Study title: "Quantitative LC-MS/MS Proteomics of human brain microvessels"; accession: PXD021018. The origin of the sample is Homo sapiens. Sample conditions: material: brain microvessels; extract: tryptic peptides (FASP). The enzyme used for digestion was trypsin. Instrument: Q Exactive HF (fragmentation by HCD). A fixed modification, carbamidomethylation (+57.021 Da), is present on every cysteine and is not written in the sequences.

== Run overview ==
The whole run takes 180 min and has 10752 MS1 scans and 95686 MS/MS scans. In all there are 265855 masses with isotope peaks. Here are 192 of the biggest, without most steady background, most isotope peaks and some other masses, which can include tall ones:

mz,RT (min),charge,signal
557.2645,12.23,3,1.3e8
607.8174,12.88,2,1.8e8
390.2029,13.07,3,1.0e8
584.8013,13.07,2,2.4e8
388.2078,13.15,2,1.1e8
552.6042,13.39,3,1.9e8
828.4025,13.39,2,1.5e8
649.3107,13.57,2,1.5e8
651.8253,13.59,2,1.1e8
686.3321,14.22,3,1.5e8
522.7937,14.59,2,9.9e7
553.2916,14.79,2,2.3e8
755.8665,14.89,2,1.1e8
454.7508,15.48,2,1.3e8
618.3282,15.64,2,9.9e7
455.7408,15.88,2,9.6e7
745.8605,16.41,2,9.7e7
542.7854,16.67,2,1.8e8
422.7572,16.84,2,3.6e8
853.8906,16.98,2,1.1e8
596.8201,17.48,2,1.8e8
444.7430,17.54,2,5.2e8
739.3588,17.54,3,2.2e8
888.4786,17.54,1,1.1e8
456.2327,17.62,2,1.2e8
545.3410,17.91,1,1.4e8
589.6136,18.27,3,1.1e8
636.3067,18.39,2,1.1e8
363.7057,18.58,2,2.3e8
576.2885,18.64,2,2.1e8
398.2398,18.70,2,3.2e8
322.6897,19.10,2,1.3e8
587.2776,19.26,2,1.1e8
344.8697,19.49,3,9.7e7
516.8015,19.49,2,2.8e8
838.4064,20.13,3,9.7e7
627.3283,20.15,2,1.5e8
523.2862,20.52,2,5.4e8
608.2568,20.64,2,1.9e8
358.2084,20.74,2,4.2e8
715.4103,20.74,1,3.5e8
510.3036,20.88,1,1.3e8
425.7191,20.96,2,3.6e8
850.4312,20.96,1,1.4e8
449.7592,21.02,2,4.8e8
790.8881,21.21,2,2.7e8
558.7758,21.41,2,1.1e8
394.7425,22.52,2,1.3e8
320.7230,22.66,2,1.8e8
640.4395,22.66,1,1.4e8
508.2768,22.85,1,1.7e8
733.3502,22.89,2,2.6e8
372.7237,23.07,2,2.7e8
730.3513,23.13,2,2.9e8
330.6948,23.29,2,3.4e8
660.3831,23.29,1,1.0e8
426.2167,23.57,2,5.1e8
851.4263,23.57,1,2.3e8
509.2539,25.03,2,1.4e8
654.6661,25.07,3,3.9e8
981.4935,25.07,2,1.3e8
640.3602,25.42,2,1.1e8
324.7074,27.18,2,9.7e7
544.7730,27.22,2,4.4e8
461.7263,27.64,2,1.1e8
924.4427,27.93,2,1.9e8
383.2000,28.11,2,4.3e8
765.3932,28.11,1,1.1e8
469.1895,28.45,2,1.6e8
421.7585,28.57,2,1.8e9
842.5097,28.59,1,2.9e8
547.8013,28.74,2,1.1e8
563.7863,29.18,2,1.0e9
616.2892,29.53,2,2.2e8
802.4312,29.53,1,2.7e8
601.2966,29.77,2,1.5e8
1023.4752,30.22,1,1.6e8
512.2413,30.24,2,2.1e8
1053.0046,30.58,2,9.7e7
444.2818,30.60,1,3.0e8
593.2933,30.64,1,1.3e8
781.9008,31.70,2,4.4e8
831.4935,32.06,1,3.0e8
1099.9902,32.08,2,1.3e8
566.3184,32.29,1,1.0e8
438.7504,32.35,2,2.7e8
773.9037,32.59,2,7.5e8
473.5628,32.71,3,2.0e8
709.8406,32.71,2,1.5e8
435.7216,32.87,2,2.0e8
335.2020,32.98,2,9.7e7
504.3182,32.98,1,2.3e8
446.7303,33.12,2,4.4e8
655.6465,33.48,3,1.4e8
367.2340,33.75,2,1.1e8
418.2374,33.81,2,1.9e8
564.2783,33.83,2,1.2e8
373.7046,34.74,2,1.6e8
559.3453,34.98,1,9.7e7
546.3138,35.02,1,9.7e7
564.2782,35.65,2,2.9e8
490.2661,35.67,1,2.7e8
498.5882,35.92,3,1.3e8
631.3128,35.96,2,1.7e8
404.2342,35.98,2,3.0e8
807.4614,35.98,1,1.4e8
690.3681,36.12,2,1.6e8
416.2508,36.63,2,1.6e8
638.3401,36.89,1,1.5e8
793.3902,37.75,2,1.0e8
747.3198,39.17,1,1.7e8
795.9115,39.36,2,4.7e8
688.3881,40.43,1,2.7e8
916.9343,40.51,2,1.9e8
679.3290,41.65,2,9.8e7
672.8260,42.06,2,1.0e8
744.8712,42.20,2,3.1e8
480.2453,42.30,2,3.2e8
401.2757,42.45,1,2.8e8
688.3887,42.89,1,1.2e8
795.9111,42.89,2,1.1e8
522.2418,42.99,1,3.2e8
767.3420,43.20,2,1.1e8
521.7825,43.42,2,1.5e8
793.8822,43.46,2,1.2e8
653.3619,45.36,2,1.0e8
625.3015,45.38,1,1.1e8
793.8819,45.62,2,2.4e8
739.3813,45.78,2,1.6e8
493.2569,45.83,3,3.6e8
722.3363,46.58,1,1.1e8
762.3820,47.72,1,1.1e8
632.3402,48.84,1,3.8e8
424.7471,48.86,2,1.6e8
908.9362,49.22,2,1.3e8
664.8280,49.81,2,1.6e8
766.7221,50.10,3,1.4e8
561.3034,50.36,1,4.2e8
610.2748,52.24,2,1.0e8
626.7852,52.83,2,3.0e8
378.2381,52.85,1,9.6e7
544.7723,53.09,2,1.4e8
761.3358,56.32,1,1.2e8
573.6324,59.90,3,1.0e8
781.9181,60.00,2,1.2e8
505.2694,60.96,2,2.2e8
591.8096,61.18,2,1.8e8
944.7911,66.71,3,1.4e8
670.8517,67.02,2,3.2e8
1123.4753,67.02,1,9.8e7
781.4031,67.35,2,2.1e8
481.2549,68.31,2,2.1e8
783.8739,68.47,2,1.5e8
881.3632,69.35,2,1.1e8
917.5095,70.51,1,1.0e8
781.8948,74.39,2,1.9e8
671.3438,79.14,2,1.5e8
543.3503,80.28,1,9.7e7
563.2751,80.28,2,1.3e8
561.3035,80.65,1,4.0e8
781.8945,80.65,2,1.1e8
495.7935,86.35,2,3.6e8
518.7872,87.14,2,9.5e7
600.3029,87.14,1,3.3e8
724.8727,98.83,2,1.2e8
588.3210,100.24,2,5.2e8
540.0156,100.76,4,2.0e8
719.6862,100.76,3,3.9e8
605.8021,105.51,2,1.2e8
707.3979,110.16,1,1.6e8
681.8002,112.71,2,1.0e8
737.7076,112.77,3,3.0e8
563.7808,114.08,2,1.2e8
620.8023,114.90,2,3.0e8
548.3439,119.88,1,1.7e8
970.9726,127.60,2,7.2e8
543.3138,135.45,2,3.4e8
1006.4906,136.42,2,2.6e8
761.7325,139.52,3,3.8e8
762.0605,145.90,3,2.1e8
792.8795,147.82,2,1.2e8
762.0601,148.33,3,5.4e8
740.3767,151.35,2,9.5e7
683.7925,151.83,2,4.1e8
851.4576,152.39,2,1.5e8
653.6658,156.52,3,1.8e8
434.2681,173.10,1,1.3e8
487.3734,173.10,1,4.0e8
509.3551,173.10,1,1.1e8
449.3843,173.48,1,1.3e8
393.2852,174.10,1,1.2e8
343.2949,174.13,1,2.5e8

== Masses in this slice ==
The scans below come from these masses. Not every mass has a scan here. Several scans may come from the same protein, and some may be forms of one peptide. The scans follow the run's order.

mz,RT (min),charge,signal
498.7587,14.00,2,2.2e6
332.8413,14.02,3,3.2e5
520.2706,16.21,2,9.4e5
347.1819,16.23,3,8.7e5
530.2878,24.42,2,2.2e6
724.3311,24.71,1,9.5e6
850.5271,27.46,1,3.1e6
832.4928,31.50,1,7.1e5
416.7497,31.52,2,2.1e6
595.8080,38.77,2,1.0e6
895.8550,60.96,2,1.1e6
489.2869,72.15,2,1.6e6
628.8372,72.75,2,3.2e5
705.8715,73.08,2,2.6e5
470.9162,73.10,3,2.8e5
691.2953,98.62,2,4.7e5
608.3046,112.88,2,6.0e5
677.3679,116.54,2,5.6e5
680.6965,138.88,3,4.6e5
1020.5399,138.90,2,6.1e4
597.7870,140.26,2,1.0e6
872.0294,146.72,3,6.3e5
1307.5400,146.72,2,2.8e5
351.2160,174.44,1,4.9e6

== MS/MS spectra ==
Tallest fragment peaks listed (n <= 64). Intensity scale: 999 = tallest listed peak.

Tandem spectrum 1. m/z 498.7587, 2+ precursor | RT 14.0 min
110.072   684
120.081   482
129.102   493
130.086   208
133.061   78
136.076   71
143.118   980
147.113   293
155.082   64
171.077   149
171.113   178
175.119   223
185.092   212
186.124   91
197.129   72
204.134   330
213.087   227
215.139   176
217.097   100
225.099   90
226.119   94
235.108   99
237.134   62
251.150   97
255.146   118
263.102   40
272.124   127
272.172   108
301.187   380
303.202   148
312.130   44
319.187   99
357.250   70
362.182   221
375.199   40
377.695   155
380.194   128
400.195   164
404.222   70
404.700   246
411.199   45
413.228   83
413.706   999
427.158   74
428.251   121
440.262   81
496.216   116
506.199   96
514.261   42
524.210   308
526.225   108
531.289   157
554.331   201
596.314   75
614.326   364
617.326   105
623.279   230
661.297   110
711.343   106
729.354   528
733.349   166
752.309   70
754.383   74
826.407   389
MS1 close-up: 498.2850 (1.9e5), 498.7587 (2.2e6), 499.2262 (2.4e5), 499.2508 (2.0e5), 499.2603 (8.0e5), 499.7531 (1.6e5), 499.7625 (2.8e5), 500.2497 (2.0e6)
Plausible peptides:
* GLPDSSHVGK [99%]
Peak identities:
110.072   684 (Imm-H)
120.081   482 (unassigned)
129.102   493 (y1-H2O)
130.086   208 (y1-NH3)
133.061   78 (unassigned)
136.076   71 (unassigned)
143.118   980 (a2)
147.113   293 (y1)
155.082   64 (unassigned)
171.077   149 (unassigned)
171.113   178 (b2)
175.119   223 (unassigned)
185.092   212 (internal PD-CO)
186.124   91 (y2-H2O)
197.129   72 (unassigned)
204.134   330 (y2)
213.087   227 (internal PD)
215.139   176 (unassigned)
217.097   100 (unassigned)
225.099   90 (internal SH)
226.119   94 (unassigned)
235.108   99 (unassigned)
237.134   62 (internal HV)
251.150   97 (unassigned)
255.146   118 (y5-H2O++)
263.102   40 (unassigned)
272.124   127 (unassigned)
272.172   108 (unassigned)
301.187   380 (unassigned)
303.202   148 (y3)
312.130   44 (internal SSH)
319.187   99 (unassigned)
357.250   70 (unassigned)
362.182   221 (unassigned)
375.199   40 (unassigned)
377.695   155 (unassigned)
380.194   128 (unassigned)
400.195   164 (unassigned)
404.222   70 (unassigned)
404.700   246 (y8-H2O++)
411.199   45 (internal SSHV)
413.228   83 (unassigned)
413.706   999 (y8++)
427.158   74 (internal DSSH)
428.251   121 (unassigned)
440.262   81 (y4)
496.216   116 (unassigned)
506.199   96 (unassigned)
514.261   42 (unassigned)
524.210   308 (internal PDSSH)
526.225   108 (unassigned)
531.289   157 (unassigned)
554.331   201 (unassigned)
596.314   75 (y6-H2O)
614.326   364 (y6)
617.326   105 (unassigned)
623.279   230 (internal PDSSHV)
661.297   110 (unassigned)
711.343   106 (y7-H2O)
729.354   528 (y7)
733.349   166 (unassigned)
752.309   70 (unassigned)
754.383   74 (unassigned)
826.407   389 (y8)

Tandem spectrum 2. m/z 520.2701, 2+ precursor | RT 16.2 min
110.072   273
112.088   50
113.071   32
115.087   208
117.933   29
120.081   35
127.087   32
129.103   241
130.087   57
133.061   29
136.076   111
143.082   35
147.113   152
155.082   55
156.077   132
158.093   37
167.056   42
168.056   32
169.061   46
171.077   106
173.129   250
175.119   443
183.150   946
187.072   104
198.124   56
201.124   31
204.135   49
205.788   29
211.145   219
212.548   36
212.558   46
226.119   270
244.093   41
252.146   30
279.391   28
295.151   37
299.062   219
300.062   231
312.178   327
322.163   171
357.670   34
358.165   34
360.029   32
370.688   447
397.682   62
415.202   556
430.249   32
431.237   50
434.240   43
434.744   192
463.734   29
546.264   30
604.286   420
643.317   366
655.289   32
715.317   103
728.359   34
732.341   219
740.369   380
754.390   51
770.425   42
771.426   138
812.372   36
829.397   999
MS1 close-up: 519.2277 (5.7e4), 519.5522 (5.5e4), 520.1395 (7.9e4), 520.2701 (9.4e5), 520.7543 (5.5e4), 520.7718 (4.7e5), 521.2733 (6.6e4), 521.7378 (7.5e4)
Plausible peptides:
* PLPQYEHR [98%]
Peak identities:
110.072   273 (Imm-H)
112.088   50 (Imm-R-NH3)
113.071   32 (unassigned)
115.087   208 (unassigned)
117.933   29 (unassigned)
120.081   35 (unassigned)
127.087   32 (unassigned)
129.103   241 (unassigned)
130.087   57 (unassigned)
133.061   29 (unassigned)
136.076   111 (Imm-Y)
143.082   35 (unassigned)
147.113   152 (unassigned)
155.082   55 (unassigned)
156.077   132 (unassigned)
158.093   37 (y1-NH3)
167.056   42 (unassigned)
168.056   32 (unassigned)
169.061   46 (unassigned)
171.077   106 (unassigned)
173.129   250 (unassigned)
175.119   443 (y1)
183.150   946 (a2)
187.072   104 (unassigned)
198.124   56 (internal PQ-CO)
201.124   31 (unassigned)
204.135   49 (unassigned)
205.788   29 (unassigned)
211.145   219 (b2)
212.548   36 (unassigned)
212.558   46 (unassigned)
226.119   270 (internal PQ)
244.093   41 (unassigned)
252.146   30 (unassigned)
279.391   28 (unassigned)
295.151   37 (y2-NH3)
299.062   219 (unassigned)
300.062   231 (unassigned)
312.178   327 (y2)
322.163   171 (unassigned)
357.670   34 (y5-H2O++)
358.165   34 (y5-NH3++)
360.029   32 (unassigned)
370.688   447 (unassigned)
397.682   62 (unassigned)
415.202   556 (y6++)
430.249   32 (unassigned)
431.237   50 (unassigned)
434.240   43 (unassigned)
434.744   192 (unassigned)
463.734   29 (unassigned)
546.264   30 (unassigned)
604.286   420 (y4)
643.317   366 (unassigned)
655.289   32 (unassigned)
715.317   103 (y5-NH3)
728.359   34 (b6)
732.341   219 (y5)
740.369   380 (unassigned)
754.390   51 (unassigned)
770.425   42 (unassigned)
771.426   138 (unassigned)
812.372   36 (y6-NH3)
829.397   999 (y6)

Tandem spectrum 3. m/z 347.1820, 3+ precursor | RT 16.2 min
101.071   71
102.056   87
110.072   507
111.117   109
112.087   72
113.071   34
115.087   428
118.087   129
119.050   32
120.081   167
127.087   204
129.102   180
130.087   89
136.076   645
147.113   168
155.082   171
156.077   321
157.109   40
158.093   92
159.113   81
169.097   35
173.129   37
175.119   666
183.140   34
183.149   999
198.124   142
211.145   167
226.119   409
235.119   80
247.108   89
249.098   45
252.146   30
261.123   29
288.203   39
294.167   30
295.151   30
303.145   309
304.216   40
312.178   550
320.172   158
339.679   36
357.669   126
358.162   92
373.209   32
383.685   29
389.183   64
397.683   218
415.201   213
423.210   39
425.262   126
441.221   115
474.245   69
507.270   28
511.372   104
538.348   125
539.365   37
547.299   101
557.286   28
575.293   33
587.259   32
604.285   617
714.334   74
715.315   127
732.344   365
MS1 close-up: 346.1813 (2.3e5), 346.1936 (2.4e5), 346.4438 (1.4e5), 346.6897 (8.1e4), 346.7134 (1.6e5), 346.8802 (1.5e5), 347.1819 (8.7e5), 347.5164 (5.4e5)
The same neutral mass as scan 2, at another charge and at about the same time. The peaks in common include that scan's b2, y1, y2, y4, y5 and y6++.
Plausible peptides:
* PLPQYEHR [99%]
Peak identities:
101.071   71 (Imm-Q)
102.056   87 (Imm-E)
110.072   507 (Imm-H)
111.117   109 (unassigned)
112.087   72 (Imm-R-NH3)
113.071   34 (unassigned)
115.087   428 (unassigned)
118.087   129 (unassigned)
119.050   32 (unassigned)
120.081   167 (unassigned)
127.087   204 (unassigned)
129.102   180 (unassigned)
130.087   89 (unassigned)
136.076   645 (Imm-Y)
147.113   168 (unassigned)
155.082   171 (unassigned)
156.077   321 (unassigned)
157.109   40 (y1-H2O)
158.093   92 (y1-NH3)
159.113   81 (unassigned)
169.097   35 (unassigned)
173.129   37 (unassigned)
175.119   666 (y1)
183.140   34 (unassigned)
183.149   999 (a2)
198.124   142 (internal PQ-CO)
211.145   167 (b2)
226.119   409 (internal PQ)
235.119   80 (unassigned)
247.108   89 (unassigned)
249.098   45 (unassigned)
252.146   30 (unassigned)
261.123   29 (unassigned)
288.203   39 (unassigned)
294.167   30 (y2-H2O)
295.151   30 (y2-NH3)
303.145   309 (unassigned)
304.216   40 (unassigned)
312.178   550 (y2)
320.172   158 (unassigned)
339.679   36 (unassigned)
357.669   126 (y5-H2O++)
358.162   92 (y5-NH3++)
373.209   32 (unassigned)
383.685   29 (unassigned)
389.183   64 (internal PQY)
397.683   218 (unassigned)
415.201   213 (y6++)
423.210   39 (y3-H2O)
425.262   126 (unassigned)
441.221   115 (y3)
474.245   69 (unassigned)
507.270   28 (unassigned)
511.372   104 (unassigned)
538.348   125 (unassigned)
539.365   37 (unassigned)
547.299   101 (unassigned)
557.286   28 (unassigned)
575.293   33 (unassigned)
587.259   32 (y4-NH3)
604.285   617 (y4)
714.334   74 (y5-H2O)
715.315   127 (y5-NH3)
732.344   365 (y5)

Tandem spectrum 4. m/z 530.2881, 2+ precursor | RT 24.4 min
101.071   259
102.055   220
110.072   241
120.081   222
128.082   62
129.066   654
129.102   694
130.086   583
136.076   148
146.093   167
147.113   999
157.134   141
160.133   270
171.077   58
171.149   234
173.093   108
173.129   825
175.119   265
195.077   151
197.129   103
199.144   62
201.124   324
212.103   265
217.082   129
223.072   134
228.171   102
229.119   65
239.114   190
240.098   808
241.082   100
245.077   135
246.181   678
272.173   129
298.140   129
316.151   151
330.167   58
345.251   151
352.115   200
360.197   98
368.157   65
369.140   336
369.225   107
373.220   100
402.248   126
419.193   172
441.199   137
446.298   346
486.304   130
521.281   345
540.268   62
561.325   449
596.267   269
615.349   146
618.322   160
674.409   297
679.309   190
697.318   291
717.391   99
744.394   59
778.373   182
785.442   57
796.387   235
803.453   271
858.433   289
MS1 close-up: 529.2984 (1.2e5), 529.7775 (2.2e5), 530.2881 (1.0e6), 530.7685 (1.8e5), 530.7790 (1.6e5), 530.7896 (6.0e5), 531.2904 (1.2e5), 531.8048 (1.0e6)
Plausible peptides:
* QQELDTVVK [99%]
Peak identities:
101.071   259 (a1)
102.055   220 (Imm-E)
110.072   241 (unassigned)
120.081   222 (unassigned)
128.082   62 (unassigned)
129.066   654 (unassigned)
129.102   694 (y1-H2O)
130.086   583 (y1-NH3)
136.076   148 (unassigned)
146.093   167 (unassigned)
147.113   999 (y1)
157.134   141 (unassigned)
160.133   270 (unassigned)
171.077   58 (unassigned)
171.149   234 (internal VV-CO)
173.093   108 (unassigned)
173.129   825 (internal TV-CO)
175.119   265 (unassigned)
195.077   151 (unassigned)
197.129   103 (unassigned)
199.144   62 (internal VV)
201.124   324 (internal TV)
212.103   265 (unassigned)
217.082   129 (internal DT)
223.072   134 (unassigned)
228.171   102 (y2-H2O)
229.119   65 (internal LD)
239.114   190 (b2-H2O)
240.098   808 (b2-NH3)
241.082   100 (unassigned)
245.077   135 (unassigned)
246.181   678 (y2)
272.173   129 (unassigned)
298.140   129 (internal DTV-H2O)
316.151   151 (internal DTV)
330.167   58 (internal LDT)
345.251   151 (y3)
352.115   200 (unassigned)
360.197   98 (unassigned)
368.157   65 (b3-H2O)
369.140   336 (b3-NH3)
369.225   107 (unassigned)
373.220   100 (unassigned)
402.248   126 (unassigned)
419.193   172 (unassigned)
441.199   137 (unassigned)
446.298   346 (y4)
486.304   130 (unassigned)
521.281   345 (parent-H2O++)
540.268   62 (unassigned)
561.325   449 (y5)
596.267   269 (b5-H2O)
615.349   146 (unassigned)
618.322   160 (unassigned)
674.409   297 (y6)
679.309   190 (unassigned)
697.318   291 (b6-H2O)
717.391   99 (unassigned)
744.394   59 (unassigned)
778.373   182 (unassigned)
785.442   57 (y7-H2O)
796.387   235 (b7-H2O)
803.453   271 (y7)
858.433   289 (unassigned)

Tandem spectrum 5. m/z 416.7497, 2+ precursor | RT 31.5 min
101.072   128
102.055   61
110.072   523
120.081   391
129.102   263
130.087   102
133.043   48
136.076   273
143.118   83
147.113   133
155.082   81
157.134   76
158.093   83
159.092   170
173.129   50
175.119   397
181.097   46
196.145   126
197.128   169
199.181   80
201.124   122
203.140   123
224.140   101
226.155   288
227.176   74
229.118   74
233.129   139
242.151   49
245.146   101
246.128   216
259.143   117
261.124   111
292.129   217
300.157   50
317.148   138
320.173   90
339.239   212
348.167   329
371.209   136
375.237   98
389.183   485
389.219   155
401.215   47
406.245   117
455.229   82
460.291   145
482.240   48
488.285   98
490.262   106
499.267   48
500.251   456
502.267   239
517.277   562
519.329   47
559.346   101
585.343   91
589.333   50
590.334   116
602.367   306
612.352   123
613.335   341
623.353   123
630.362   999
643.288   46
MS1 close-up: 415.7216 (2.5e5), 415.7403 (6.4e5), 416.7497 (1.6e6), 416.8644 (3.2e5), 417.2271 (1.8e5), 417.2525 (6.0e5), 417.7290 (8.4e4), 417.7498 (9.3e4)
Plausible peptides:
* KPYQLIA [85%]
Peak identities:
101.072   128 (Imm-Q)
102.055   61 (unassigned)
110.072   523 (unassigned)
120.081   391 (unassigned)
129.102   263 (unassigned)
130.087   102 (unassigned)
133.043   48 (unassigned)
136.076   273 (Imm-Y)
143.118   83 (unassigned)
147.113   133 (unassigned)
155.082   81 (unassigned)
157.134   76 (unassigned)
158.093   83 (unassigned)
159.092   170 (unassigned)
173.129   50 (unassigned)
175.119   397 (unassigned)
181.097   46 (unassigned)
196.145   126 (unassigned)
197.128   169 (unassigned)
199.181   80 (unassigned)
201.124   122 (unassigned)
203.140   123 (y2)
224.140   101 (unassigned)
226.155   288 (b2)
227.176   74 (unassigned)
229.118   74 (unassigned)
233.129   139 (unassigned)
242.151   49 (unassigned)
245.146   101 (unassigned)
246.128   216 (unassigned)
259.143   117 (b4++)
261.124   111 (unassigned)
292.129   217 (unassigned)
300.157   50 (unassigned)
317.148   138 (unassigned)
320.173   90 (unassigned)
339.239   212 (unassigned)
348.167   329 (unassigned)
371.209   136 (b3-H2O)
375.237   98 (unassigned)
389.183   485 (internal PYQ)
389.219   155 (b3)
401.215   47 (unassigned)
406.245   117 (unassigned)
455.229   82 (unassigned)
460.291   145 (unassigned)
482.240   48 (unassigned)
488.285   98 (unassigned)
490.262   106 (unassigned)
499.267   48 (b4-H2O)
500.251   456 (b4-NH3)
502.267   239 (internal PYQL)
517.277   562 (b4)
519.329   47 (unassigned)
559.346   101 (unassigned)
585.343   91 (unassigned)
589.333   50 (unassigned)
590.334   116 (unassigned)
602.367   306 (a5)
612.352   123 (b5-H2O)
613.335   341 (b5-NH3)
623.353   123 (unassigned)
630.362   999 (b5)
643.288   46 (unassigned)

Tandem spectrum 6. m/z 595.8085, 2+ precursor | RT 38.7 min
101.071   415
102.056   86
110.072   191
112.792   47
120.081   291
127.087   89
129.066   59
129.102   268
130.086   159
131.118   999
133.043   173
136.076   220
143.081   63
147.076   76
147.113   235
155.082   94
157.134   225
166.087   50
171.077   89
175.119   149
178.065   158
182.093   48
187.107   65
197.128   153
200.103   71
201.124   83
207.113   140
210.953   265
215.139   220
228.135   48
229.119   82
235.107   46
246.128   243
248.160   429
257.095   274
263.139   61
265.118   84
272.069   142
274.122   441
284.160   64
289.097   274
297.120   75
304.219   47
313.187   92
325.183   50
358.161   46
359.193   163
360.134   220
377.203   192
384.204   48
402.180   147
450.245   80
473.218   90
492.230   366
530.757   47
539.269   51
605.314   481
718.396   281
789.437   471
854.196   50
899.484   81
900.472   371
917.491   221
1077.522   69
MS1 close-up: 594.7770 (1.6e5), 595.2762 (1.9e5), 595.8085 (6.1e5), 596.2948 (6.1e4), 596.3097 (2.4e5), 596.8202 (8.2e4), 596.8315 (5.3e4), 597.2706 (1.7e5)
Plausible peptides:
* LCQAILDETK [99%]
Peak identities:
101.071   415 (Imm-Q)
102.056   86 (Imm-E)
110.072   191 (unassigned)
112.792   47 (unassigned)
120.081   291 (unassigned)
127.087   89 (unassigned)
129.066   59 (unassigned)
129.102   268 (y1-H2O)
130.086   159 (y1-NH3)
131.118   999 (unassigned)
133.043   173 (Imm-C(cam))
136.076   220 (unassigned)
143.081   63 (unassigned)
147.076   76 (unassigned)
147.113   235 (y1)
155.082   94 (unassigned)
157.134   225 (unassigned)
166.087   50 (unassigned)
171.077   89 (unassigned)
175.119   149 (unassigned)
178.065   158 (unassigned)
182.093   48 (unassigned)
187.107   65 (unassigned)
197.128   153 (unassigned)
200.103   71 (internal QA)
201.124   83 (internal LD-CO)
207.113   140 (unassigned)
210.953   265 (unassigned)
215.139   220 (unassigned)
228.135   48 (unassigned)
229.119   82 (internal LD)
235.107   46 (unassigned)
246.128   243 (a2)
248.160   429 (y2)
257.095   274 (unassigned)
263.139   61 (unassigned)
265.118   84 (unassigned)
272.069   142 (unassigned)
274.122   441 (b2)
284.160   64 (unassigned)
289.097   274 (internal CQ)
297.120   75 (unassigned)
304.219   47 (unassigned)
313.187   92 (internal QAI)
325.183   50 (unassigned)
358.161   46 (internal LDE)
359.193   163 (y3-H2O)
360.134   220 (internal CQA)
377.203   192 (y3)
384.204   48 (unassigned)
402.180   147 (b3)
450.245   80 (y8-H2O++)
473.218   90 (b4)
492.230   366 (y4)
530.757   47 (y9-NH3++)
539.269   51 (y9++)
605.314   481 (y5)
718.396   281 (y6)
789.437   471 (y7)
854.196   50 (unassigned)
899.484   81 (y8-H2O)
900.472   371 (y8-NH3)
917.491   221 (y8)
1077.522   69 (y9)

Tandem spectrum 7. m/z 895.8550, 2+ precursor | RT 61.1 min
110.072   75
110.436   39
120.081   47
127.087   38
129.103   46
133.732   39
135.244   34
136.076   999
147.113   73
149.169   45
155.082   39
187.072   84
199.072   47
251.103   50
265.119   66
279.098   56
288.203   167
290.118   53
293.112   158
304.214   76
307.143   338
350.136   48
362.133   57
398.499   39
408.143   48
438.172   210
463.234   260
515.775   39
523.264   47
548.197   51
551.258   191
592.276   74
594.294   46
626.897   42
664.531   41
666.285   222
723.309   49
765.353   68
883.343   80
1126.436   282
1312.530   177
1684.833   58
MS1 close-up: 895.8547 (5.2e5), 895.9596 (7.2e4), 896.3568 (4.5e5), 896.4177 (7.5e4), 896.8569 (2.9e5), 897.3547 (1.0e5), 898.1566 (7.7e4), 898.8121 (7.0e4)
Plausible peptides:
* ADYESVNECMEGVCK [99%]
Peak identities:
110.072   75 (unassigned)
110.436   39 (unassigned)
120.081   47 (unassigned)
127.087   38 (unassigned)
129.103   46 (y1-H2O)
133.732   39 (unassigned)
135.244   34 (unassigned)
136.076   999 (Imm-Y)
147.113   73 (y1)
149.169   45 (unassigned)
155.082   39 (unassigned)
187.072   84 (b2)
199.072   47 (unassigned)
251.103   50 (internal DY-CO)
265.119   66 (internal YE-CO)
279.098   56 (internal DY)
288.203   167 (unassigned)
290.118   53 (y2-NH3)
293.112   158 (internal YE)
304.214   76 (unassigned)
307.143   338 (y2)
350.136   48 (b3)
362.133   57 (unassigned)
398.499   39 (unassigned)
408.143   48 (internal DYE)
438.172   210 (unassigned)
463.234   260 (y4)
515.775   39 (unassigned)
523.264   47 (unassigned)
548.197   51 (b5-H2O)
551.258   191 (unassigned)
592.276   74 (y5)
594.294   46 (unassigned)
626.897   42 (unassigned)
664.531   41 (unassigned)
666.285   222 (unassigned)
723.309   49 (y6)
765.353   68 (unassigned)
883.343   80 (y7)
1126.436   282 (y9)
1312.530   177 (y11)
1684.833   58 (unassigned)

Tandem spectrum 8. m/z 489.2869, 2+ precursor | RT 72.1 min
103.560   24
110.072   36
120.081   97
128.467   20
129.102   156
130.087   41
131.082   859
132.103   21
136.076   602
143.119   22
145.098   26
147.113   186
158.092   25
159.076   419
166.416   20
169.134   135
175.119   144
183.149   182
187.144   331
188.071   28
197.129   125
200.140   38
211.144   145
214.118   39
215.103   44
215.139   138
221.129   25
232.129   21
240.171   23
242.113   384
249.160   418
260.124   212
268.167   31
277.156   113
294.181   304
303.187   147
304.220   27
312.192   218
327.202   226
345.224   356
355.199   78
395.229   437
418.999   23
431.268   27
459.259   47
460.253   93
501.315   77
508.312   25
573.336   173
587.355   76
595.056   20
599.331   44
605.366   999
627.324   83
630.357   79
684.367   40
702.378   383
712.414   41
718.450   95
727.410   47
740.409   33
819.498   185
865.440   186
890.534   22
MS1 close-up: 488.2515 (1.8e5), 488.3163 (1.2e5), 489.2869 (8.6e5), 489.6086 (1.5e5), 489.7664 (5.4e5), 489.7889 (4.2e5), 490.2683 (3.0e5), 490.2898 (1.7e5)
Plausible peptides:
* SATLPITFK [99%]
Peak identities:
103.560   24 (unassigned)
110.072   36 (unassigned)
120.081   97 (Imm-F)
128.467   20 (unassigned)
129.102   156 (y1-H2O)
130.087   41 (y1-NH3)
131.082   859 (a2)
132.103   21 (unassigned)
136.076   602 (unassigned)
143.119   22 (unassigned)
145.098   26 (unassigned)
147.113   186 (y1)
158.092   25 (unassigned)
159.076   419 (b2)
166.416   20 (unassigned)
169.134   135 (unassigned)
175.119   144 (unassigned)
183.149   182 (internal LP-CO)
187.144   331 (internal TL-CO)
188.071   28 (unassigned)
197.129   125 (internal TL-H2O)
200.140   38 (unassigned)
211.144   145 (internal LP)
214.118   39 (unassigned)
215.103   44 (unassigned)
215.139   138 (internal TL)
221.129   25 (unassigned)
232.129   21 (a3)
240.171   23 (unassigned)
242.113   384 (b3-H2O)
249.160   418 (unassigned)
260.124   212 (b3)
268.167   31 (unassigned)
277.156   113 (y2-NH3)
294.181   304 (y2)
303.187   147 (y5++)
304.220   27 (unassigned)
312.192   218 (internal TLP)
327.202   226 (unassigned)
345.224   356 (unassigned)
355.199   78 (b4-H2O)
395.229   437 (y3)
418.999   23 (unassigned)
431.268   27 (unassigned)
459.259   47 (internal PITF)
460.253   93 (unassigned)
501.315   77 (unassigned)
508.312   25 (y4)
573.336   173 (unassigned)
587.355   76 (y5-H2O)
595.056   20 (unassigned)
599.331   44 (unassigned)
605.366   999 (y5)
627.324   83 (unassigned)
630.357   79 (unassigned)
684.367   40 (unassigned)
702.378   383 (unassigned)
712.414   41 (unassigned)
718.450   95 (y6)
727.410   47 (unassigned)
740.409   33 (unassigned)
819.498   185 (y7)
865.440   186 (unassigned)
890.534   22 (y8)

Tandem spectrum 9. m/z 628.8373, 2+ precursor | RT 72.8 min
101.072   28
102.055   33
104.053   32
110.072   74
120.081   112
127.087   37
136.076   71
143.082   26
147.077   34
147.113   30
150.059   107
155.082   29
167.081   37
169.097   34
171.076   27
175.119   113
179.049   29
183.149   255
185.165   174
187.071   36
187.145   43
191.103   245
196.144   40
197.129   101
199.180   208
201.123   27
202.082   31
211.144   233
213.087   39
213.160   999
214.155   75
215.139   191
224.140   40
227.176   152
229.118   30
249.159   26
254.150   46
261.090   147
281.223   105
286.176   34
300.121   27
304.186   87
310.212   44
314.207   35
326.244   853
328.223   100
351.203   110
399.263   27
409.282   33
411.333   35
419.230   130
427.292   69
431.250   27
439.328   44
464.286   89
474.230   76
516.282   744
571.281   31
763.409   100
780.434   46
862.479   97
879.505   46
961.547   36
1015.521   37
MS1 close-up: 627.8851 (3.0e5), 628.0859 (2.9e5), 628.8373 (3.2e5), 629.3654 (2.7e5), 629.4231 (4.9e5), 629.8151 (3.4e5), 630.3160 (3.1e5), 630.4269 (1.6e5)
Plausible peptides:
* QLVARPDVVEM [70%]
Peak identities:
101.072   28 (a1)
102.055   33 (Imm-E)
104.053   32 (Imm-M)
110.072   74 (unassigned)
120.081   112 (unassigned)
127.087   37 (unassigned)
136.076   71 (unassigned)
143.082   26 (unassigned)
147.077   34 (unassigned)
147.113   30 (unassigned)
150.059   107 (y1)
155.082   29 (unassigned)
167.081   37 (unassigned)
169.097   34 (unassigned)
171.076   27 (unassigned)
175.119   113 (unassigned)
179.049   29 (unassigned)
183.149   255 (unassigned)
185.165   174 (unassigned)
187.071   36 (unassigned)
187.145   43 (unassigned)
191.103   245 (unassigned)
196.144   40 (unassigned)
197.129   101 (unassigned)
199.180   208 (unassigned)
201.123   27 (unassigned)
202.082   31 (unassigned)
211.144   233 (unassigned)
213.087   39 (unassigned)
213.160   999 (unassigned)
214.155   75 (a2)
215.139   191 (unassigned)
224.140   40 (b2-H2O)
227.176   152 (unassigned)
229.118   30 (unassigned)
249.159   26 (unassigned)
254.150   46 (unassigned)
261.090   147 (y2-H2O)
281.223   105 (unassigned)
286.176   34 (unassigned)
300.121   27 (unassigned)
304.186   87 (unassigned)
310.212   44 (unassigned)
314.207   35 (unassigned)
326.244   853 (unassigned)
328.223   100 (unassigned)
351.203   110 (unassigned)
399.263   27 (unassigned)
409.282   33 (unassigned)
411.333   35 (unassigned)
419.230   130 (unassigned)
427.292   69 (unassigned)
431.250   27 (b8-H2O++)
439.328   44 (unassigned)
464.286   89 (unassigned)
474.230   76 (unassigned)
516.282   744 (unassigned)
571.281   31 (unassigned)
763.409   100 (b7-NH3)
780.434   46 (b7)
862.479   97 (b8-NH3)
879.505   46 (b8)
961.547   36 (b9-NH3)
1015.521   37 (y9)

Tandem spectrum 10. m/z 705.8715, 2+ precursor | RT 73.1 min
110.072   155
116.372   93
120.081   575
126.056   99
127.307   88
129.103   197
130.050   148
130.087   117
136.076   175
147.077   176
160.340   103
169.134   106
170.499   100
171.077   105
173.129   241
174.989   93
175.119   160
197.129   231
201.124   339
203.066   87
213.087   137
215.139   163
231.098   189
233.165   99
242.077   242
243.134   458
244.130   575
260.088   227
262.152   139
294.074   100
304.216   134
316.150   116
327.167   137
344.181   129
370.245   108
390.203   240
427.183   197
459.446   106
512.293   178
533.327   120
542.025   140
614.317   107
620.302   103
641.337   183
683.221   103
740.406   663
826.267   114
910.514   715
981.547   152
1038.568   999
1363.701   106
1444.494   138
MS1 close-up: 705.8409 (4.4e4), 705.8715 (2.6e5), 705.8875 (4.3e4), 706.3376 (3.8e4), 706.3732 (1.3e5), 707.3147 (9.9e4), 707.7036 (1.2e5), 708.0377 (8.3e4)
Plausible peptides:
* GDSLGAGIVEHLSR [99%]
Peak identities:
110.072   155 (Imm-H)
116.372   93 (unassigned)
120.081   575 (unassigned)
126.056   99 (unassigned)
127.307   88 (unassigned)
129.103   197 (unassigned)
130.050   148 (unassigned)
130.087   117 (unassigned)
136.076   175 (unassigned)
147.077   176 (unassigned)
160.340   103 (unassigned)
169.134   106 (unassigned)
170.499   100 (unassigned)
171.077   105 (unassigned)
173.129   241 (unassigned)
174.989   93 (unassigned)
175.119   160 (y1)
197.129   231 (unassigned)
201.124   339 (unassigned)
203.066   87 (unassigned)
213.087   137 (unassigned)
215.139   163 (unassigned)
231.098   189 (unassigned)
233.165   99 (unassigned)
242.077   242 (b3-H2O)
243.134   458 (unassigned)
244.130   575 (unassigned)
260.088   227 (b3)
262.152   139 (y2)
294.074   100 (unassigned)
304.216   134 (unassigned)
316.150   116 (internal DSL)
327.167   137 (unassigned)
344.181   129 (unassigned)
370.245   108 (unassigned)
390.203   240 (unassigned)
427.183   197 (unassigned)
459.446   106 (unassigned)
512.293   178 (y4)
533.327   120 (unassigned)
542.025   140 (unassigned)
614.317   107 (unassigned)
620.302   103 (unassigned)
641.337   183 (y5)
683.221   103 (unassigned)
740.406   663 (y6)
826.267   114 (unassigned)
910.514   715 (y8)
981.547   152 (y9)
1038.568   999 (y10)
1363.701   106 (unassigned)
1444.494   138 (unassigned)

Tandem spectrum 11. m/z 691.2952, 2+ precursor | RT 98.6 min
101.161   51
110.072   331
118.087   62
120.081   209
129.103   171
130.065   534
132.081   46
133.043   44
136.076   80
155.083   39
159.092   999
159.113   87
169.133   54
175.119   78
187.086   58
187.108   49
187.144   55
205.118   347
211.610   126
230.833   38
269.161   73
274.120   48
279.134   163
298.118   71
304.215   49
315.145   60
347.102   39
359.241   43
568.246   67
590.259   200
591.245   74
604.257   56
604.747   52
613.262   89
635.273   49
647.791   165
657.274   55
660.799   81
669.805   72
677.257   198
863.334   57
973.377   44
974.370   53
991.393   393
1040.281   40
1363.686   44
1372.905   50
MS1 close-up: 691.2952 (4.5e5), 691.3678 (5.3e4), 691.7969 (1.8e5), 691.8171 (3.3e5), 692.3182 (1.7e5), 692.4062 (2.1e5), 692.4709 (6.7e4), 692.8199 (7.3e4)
Plausible peptides:
* KSDCGEWQWSV [99%]
Peak identities:
101.161   51 (unassigned)
110.072   331 (unassigned)
118.087   62 (y1)
120.081   209 (unassigned)
129.103   171 (unassigned)
130.065   534 (unassigned)
132.081   46 (unassigned)
133.043   44 (Imm-C(cam))
136.076   80 (unassigned)
155.083   39 (unassigned)
159.092   999 (Imm-W)
159.113   87 (unassigned)
169.133   54 (unassigned)
175.119   78 (unassigned)
187.086   58 (unassigned)
187.108   49 (y2-H2O)
187.144   55 (unassigned)
205.118   347 (y2)
211.610   126 (unassigned)
230.833   38 (unassigned)
269.161   73 (unassigned)
274.120   48 (unassigned)
279.134   163 (unassigned)
298.118   71 (unassigned)
304.215   49 (unassigned)
315.145   60 (unassigned)
347.102   39 (internal CGE)
359.241   43 (unassigned)
568.246   67 (unassigned)
590.259   200 (unassigned)
591.245   74 (unassigned)
604.257   56 (unassigned)
604.747   52 (unassigned)
613.262   89 (unassigned)
635.273   49 (unassigned)
647.791   165 (unassigned)
657.274   55 (unassigned)
660.799   81 (unassigned)
669.805   72 (unassigned)
677.257   198 (b6)
863.334   57 (b7)
973.377   44 (b8-H2O)
974.370   53 (b8-NH3)
991.393   393 (b8)
1040.281   40 (unassigned)
1363.686   44 (unassigned)
1372.905   50 (unassigned)

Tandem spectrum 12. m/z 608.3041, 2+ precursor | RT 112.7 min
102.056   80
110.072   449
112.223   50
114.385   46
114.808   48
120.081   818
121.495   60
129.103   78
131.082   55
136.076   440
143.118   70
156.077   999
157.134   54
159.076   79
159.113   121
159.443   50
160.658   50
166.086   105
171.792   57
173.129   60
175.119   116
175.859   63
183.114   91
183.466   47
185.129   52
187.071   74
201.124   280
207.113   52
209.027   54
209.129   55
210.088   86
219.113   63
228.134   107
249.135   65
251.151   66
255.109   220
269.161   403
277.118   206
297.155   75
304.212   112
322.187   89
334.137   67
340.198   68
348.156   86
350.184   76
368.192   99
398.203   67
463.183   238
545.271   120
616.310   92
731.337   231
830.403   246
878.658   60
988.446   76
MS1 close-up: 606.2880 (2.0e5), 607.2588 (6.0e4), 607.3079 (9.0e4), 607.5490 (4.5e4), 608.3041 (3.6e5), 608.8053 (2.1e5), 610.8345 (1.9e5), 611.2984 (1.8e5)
Plausible peptides:
* GGLSAVDAFEIH [99%]
Peak identities:
102.056   80 (Imm-E)
110.072   449 (Imm-H)
112.223   50 (unassigned)
114.385   46 (unassigned)
114.808   48 (unassigned)
120.081   818 (Imm-F)
121.495   60 (unassigned)
129.103   78 (unassigned)
131.082   55 (internal SA-CO)
136.076   440 (unassigned)
143.118   70 (unassigned)
156.077   999 (y1)
157.134   54 (unassigned)
159.076   79 (internal SA)
159.113   121 (unassigned)
159.443   50 (unassigned)
160.658   50 (unassigned)
166.086   105 (unassigned)
171.792   57 (unassigned)
173.129   60 (internal LS-CO)
175.119   116 (unassigned)
175.859   63 (unassigned)
183.114   91 (internal LS-H2O)
183.466   47 (unassigned)
185.129   52 (unassigned)
187.071   74 (internal DA)
201.124   280 (internal LS)
207.113   52 (unassigned)
209.027   54 (unassigned)
209.129   55 (unassigned)
210.088   86 (unassigned)
219.113   63 (internal AF)
228.134   107 (b3)
249.135   65 (unassigned)
251.151   66 (y2-H2O)
255.109   220 (unassigned)
269.161   403 (y2)
277.118   206 (internal FE)
297.155   75 (b4-H2O)
304.212   112 (unassigned)
322.187   89 (unassigned)
334.137   67 (internal DAF)
340.198   68 (unassigned)
348.156   86 (internal AFE)
350.184   76 (unassigned)
368.192   99 (b5-H2O)
398.203   67 (y3)
463.183   238 (internal DAFE)
545.271   120 (y4)
616.310   92 (y5)
731.337   231 (y6)
830.403   246 (y7)
878.658   60 (unassigned)
988.446   76 (unassigned)

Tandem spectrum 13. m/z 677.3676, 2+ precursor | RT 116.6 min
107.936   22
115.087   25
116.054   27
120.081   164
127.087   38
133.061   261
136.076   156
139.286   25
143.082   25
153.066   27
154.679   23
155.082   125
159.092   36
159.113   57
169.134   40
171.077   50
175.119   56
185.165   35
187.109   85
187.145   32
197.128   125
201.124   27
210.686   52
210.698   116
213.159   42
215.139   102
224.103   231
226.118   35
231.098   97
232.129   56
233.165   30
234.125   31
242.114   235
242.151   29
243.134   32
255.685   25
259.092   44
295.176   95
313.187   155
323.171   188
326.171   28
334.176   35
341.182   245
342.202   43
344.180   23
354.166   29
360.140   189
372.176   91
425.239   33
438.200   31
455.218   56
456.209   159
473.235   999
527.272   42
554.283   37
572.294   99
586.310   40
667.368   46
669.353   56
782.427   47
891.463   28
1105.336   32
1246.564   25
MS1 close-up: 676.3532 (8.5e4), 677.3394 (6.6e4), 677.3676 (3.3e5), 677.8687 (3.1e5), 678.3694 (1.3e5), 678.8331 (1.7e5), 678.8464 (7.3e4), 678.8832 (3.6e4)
Plausible peptides:
* ITEELVPVPGSVN [99%]
Peak identities:
107.936   22 (unassigned)
115.087   25 (unassigned)
116.054   27 (unassigned)
120.081   164 (unassigned)
127.087   38 (unassigned)
133.061   261 (y1)
136.076   156 (unassigned)
139.286   25 (unassigned)
143.082   25 (unassigned)
153.066   27 (unassigned)
154.679   23 (unassigned)
155.082   125 (unassigned)
159.092   36 (unassigned)
159.113   57 (unassigned)
169.134   40 (unassigned)
171.077   50 (unassigned)
175.119   56 (unassigned)
185.165   35 (unassigned)
187.109   85 (unassigned)
187.145   32 (a2)
197.128   125 (b2-H2O)
201.124   27 (unassigned)
210.686   52 (unassigned)
210.698   116 (unassigned)
213.159   42 (unassigned)
215.139   102 (b2)
224.103   231 (internal PGS-H2O)
226.118   35 (unassigned)
231.098   97 (unassigned)
232.129   56 (y2)
233.165   30 (unassigned)
234.125   31 (unassigned)
242.114   235 (internal PGS)
242.151   29 (unassigned)
243.134   32 (unassigned)
255.685   25 (unassigned)
259.092   44 (unassigned)
295.176   95 (unassigned)
313.187   155 (unassigned)
323.171   188 (unassigned)
326.171   28 (b3-H2O)
334.176   35 (unassigned)
341.182   245 (internal VPGS)
342.202   43 (internal ELV)
344.180   23 (b3)
354.166   29 (internal EEL-H2O)
360.140   189 (internal TEE)
372.176   91 (internal EEL)
425.239   33 (unassigned)
438.200   31 (unassigned)
455.218   56 (b4-H2O)
456.209   159 (y5-NH3)
473.235   999 (y5)
527.272   42 (unassigned)
554.283   37 (y6-H2O)
572.294   99 (y6)
586.310   40 (b5)
667.368   46 (b6-H2O)
669.353   56 (y7)
782.427   47 (b7)
891.463   28 (unassigned)
1105.336   32 (unassigned)
1246.564   25 (unassigned)

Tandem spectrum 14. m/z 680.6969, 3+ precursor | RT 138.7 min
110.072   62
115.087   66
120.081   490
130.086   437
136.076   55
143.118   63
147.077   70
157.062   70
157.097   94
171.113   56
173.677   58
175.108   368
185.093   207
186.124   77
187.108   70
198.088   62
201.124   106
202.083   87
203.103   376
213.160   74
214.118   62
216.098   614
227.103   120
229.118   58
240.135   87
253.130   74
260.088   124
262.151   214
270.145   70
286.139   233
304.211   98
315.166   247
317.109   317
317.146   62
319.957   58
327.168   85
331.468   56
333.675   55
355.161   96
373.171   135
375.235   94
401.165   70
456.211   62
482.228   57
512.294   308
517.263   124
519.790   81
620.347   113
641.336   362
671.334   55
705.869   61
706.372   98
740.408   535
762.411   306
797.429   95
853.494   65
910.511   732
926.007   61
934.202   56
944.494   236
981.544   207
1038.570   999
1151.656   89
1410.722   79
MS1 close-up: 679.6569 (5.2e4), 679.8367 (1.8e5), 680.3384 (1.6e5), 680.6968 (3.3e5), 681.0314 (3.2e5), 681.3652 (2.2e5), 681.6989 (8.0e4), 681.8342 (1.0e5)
Relative to scan 10, the neutral mass is about 629.34 Da heavier. The peaks in common include that scan's y2, y4, y5, y6, y8, y9 and y10.
Plausible peptides:
* TTTNVLGDSLGAGIVEHLSR [99%]
Peak identities:
110.072   62 (Imm-H)
115.087   66 (unassigned)
120.081   490 (unassigned)
130.086   437 (unassigned)
136.076   55 (unassigned)
143.118   63 (internal LG-CO)
147.077   70 (unassigned)
157.062   70 (unassigned)
157.097   94 (unassigned)
171.113   56 (internal LG)
173.677   58 (unassigned)
175.108   368 (a2)
185.093   207 (b2-H2O)
186.124   77 (internal NV-CO)
187.108   70 (unassigned)
198.088   62 (internal TN-H2O)
201.124   106 (internal SL)
202.083   87 (unassigned)
203.103   376 (b2)
213.160   74 (internal VL)
214.118   62 (internal NV)
216.098   614 (internal TN)
227.103   120 (unassigned)
229.118   58 (internal VE)
240.135   87 (unassigned)
253.130   74 (unassigned)
260.088   124 (internal GDS)
262.151   214 (y2)
270.145   70 (unassigned)
286.139   233 (b3-H2O)
304.211   98 (unassigned)
315.166   247 (internal TNV)
317.109   317 (unassigned)
317.146   62 (internal TTN)
319.957   58 (unassigned)
327.168   85 (unassigned)
331.468   56 (unassigned)
333.675   55 (unassigned)
355.161   96 (unassigned)
373.171   135 (internal LGDS)
375.235   94 (y3)
401.165   70 (b4-NH3)
456.211   62 (unassigned)
482.228   57 (unassigned)
512.294   308 (y4)
517.263   124 (b5)
519.790   81 (y10++)
620.347   113 (unassigned)
641.336   362 (y5)
671.334   55 (unassigned)
705.869   61 (y14++)
706.372   98 (y14++ 13C)
740.408   535 (y6)
762.411   306 (y15++)
797.429   95 (unassigned)
853.494   65 (y7)
910.511   732 (y8)
926.007   61 (unassigned)
934.202   56 (unassigned)
944.494   236 (unassigned)
981.544   207 (y9)
1038.570   999 (y10)
1151.656   89 (y11)
1410.722   79 (y14)

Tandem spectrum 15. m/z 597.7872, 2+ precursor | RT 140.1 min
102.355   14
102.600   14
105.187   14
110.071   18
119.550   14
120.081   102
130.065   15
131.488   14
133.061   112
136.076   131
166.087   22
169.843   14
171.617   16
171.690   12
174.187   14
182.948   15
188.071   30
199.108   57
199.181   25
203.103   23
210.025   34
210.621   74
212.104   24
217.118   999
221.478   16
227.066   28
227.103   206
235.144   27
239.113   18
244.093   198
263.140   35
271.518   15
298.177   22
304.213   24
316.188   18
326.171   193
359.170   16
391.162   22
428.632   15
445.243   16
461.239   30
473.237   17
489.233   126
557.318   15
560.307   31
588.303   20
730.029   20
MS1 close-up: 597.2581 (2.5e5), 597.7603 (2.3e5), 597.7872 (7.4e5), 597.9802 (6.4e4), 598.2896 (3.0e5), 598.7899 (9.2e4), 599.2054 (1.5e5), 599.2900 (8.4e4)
Plausible peptides:
* DQFPEVYVPT [55%]
Peak identities:
102.355   14 (unassigned)
102.600   14 (unassigned)
105.187   14 (unassigned)
110.071   18 (unassigned)
119.550   14 (unassigned)
120.081   102 (Imm-F)
130.065   15 (unassigned)
131.488   14 (unassigned)
133.061   112 (unassigned)
136.076   131 (Imm-Y)
166.087   22 (unassigned)
169.843   14 (unassigned)
171.617   16 (unassigned)
171.690   12 (unassigned)
174.187   14 (unassigned)
182.948   15 (unassigned)
188.071   30 (unassigned)
199.108   57 (y2-H2O)
199.181   25 (unassigned)
203.103   23 (unassigned)
210.025   34 (unassigned)
210.621   74 (unassigned)
212.104   24 (unassigned)
217.118   999 (y2)
221.478   16 (unassigned)
227.066   28 (b2-NH3)
227.103   206 (internal PE)
235.144   27 (internal VY-CO)
239.113   18 (unassigned)
244.093   198 (b2)
263.140   35 (internal VY)
271.518   15 (unassigned)
298.177   22 (y3-H2O)
304.213   24 (unassigned)
316.188   18 (y3)
326.171   193 (internal PEV)
359.170   16 (unassigned)
391.162   22 (b3)
428.632   15 (unassigned)
445.243   16 (unassigned)
461.239   30 (y4-H2O)
473.237   17 (internal FPEV)
489.233   126 (internal PEVY)
557.318   15 (unassigned)
560.307   31 (y5-H2O)
588.303   20 (internal PEVYV)
730.029   20 (unassigned)

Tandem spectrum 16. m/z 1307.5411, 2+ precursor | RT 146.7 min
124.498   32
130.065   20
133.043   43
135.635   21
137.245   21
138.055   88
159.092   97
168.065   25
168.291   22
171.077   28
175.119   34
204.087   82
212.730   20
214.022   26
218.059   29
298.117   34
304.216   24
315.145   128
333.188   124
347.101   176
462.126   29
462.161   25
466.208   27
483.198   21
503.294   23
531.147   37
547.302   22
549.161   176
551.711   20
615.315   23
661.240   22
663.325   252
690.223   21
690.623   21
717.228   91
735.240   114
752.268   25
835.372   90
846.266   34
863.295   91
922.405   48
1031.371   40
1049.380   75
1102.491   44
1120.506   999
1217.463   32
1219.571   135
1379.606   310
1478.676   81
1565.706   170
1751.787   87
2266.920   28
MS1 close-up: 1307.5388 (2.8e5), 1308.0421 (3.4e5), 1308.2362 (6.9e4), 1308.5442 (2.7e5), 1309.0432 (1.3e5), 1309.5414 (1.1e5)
Plausible peptides:
* SDCGEWQWSVCVPTSGDCGLGTR [99%]
Peak identities:
124.498   32 (unassigned)
130.065   20 (unassigned)
133.043   43 (Imm-C(cam))
135.635   21 (unassigned)
137.245   21 (unassigned)
138.055   88 (unassigned)
159.092   97 (Imm-W)
168.065   25 (unassigned)
168.291   22 (unassigned)
171.077   28 (unassigned)
175.119   34 (y1)
204.087   82 (unassigned)
212.730   20 (unassigned)
214.022   26 (unassigned)
218.059   29 (internal CG)
298.117   34 (unassigned)
304.216   24 (unassigned)
315.145   128 (internal WQ)
333.188   124 (y3)
347.101   176 (internal CGE)
462.126   29 (internal DCGE)
462.161   25 (unassigned)
466.208   27 (unassigned)
483.198   21 (unassigned)
503.294   23 (y5)
531.147   37 (b5-H2O)
547.302   22 (unassigned)
549.161   176 (b5)
551.711   20 (unassigned)
615.315   23 (unassigned)
661.240   22 (unassigned)
663.325   252 (y6)
690.223   21 (unassigned)
690.623   21 (unassigned)
717.228   91 (b6-H2O)
735.240   114 (b6)
752.268   25 (unassigned)
835.372   90 (y8)
846.266   34 (b7-NH3)
863.295   91 (b7)
922.405   48 (y9)
1031.371   40 (b8-H2O)
1049.380   75 (b8)
1102.491   44 (y11-H2O)
1120.506   999 (y11)
1217.463   32 (b10-H2O)
1219.571   135 (y12)
1379.606   310 (y13)
1478.676   81 (y14)
1565.706   170 (y15)
1751.787   87 (y16)
2266.920   28 (unassigned)

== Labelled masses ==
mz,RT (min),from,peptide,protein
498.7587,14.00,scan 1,GLPDSSHVGK,DAG1
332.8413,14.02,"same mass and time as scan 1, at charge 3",GLPDSSHVGK,DAG1
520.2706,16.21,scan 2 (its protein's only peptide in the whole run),PLPQYEHR,TAP1 (rests on one peptide)
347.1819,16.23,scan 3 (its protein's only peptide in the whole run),PLPQYEHR,TAP1 (rests on one peptide)
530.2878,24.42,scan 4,QQELDTVVK,LMAN1
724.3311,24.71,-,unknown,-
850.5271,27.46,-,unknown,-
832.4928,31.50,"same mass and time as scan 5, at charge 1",KPYQLIA,SLC1A3
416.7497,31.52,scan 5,KPYQLIA,SLC1A3
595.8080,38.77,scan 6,LCQAILDETK,ANXA1
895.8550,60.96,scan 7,ADYESVNECMEGVCK,ERH
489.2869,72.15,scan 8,SATLPITFK,SLC1A3 (or a close relative)
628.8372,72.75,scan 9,QLVARPDVVEM (uncertain),"SF3B2, if the peptide is right"
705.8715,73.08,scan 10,GDSLGAGIVEHLSR,SLC1A3
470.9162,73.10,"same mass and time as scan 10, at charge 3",GDSLGAGIVEHLSR,SLC1A3
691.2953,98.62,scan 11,KSDCGEWQWSV,PTN
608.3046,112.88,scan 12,GGLSAVDAFEIH,DAG1
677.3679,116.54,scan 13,ITEELVPVPGSVN,SLC1A3
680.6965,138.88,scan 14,TTTNVLGDSLGAGIVEHLSR,SLC1A3
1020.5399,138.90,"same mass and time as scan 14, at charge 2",TTTNVLGDSLGAGIVEHLSR,SLC1A3
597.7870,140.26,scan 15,DQFPEVYVPT (uncertain),"RHOA (or a close relative), if the peptide is right"
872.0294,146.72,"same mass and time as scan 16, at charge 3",SDCGEWQWSVCVPTSGDCGLGTR,PTN
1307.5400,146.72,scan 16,SDCGEWQWSVCVPTSGDCGLGTR,PTN
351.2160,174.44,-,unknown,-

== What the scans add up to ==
- Scans 1 and 12: 2 peptides of Dystroglycan 1 (DAG1, Q14118). These scans cover residues 563-572 and 583-594 of its 895 residues.
- Scans 5, 8, 10, 13 and 14: 5 peptides of Excitatory amino acid transporter 1 (SLC1A3, P43003). These scans cover residues 227-239, 366-374, 480-499 and 521-527 of its 542 residues. 1 of the peptides could also come from a close relative.
- Scans 11 and 16: 2 peptides of Pleiotrophin (PTN, P21246). These scans cover residues 44-67 of its 168 residues.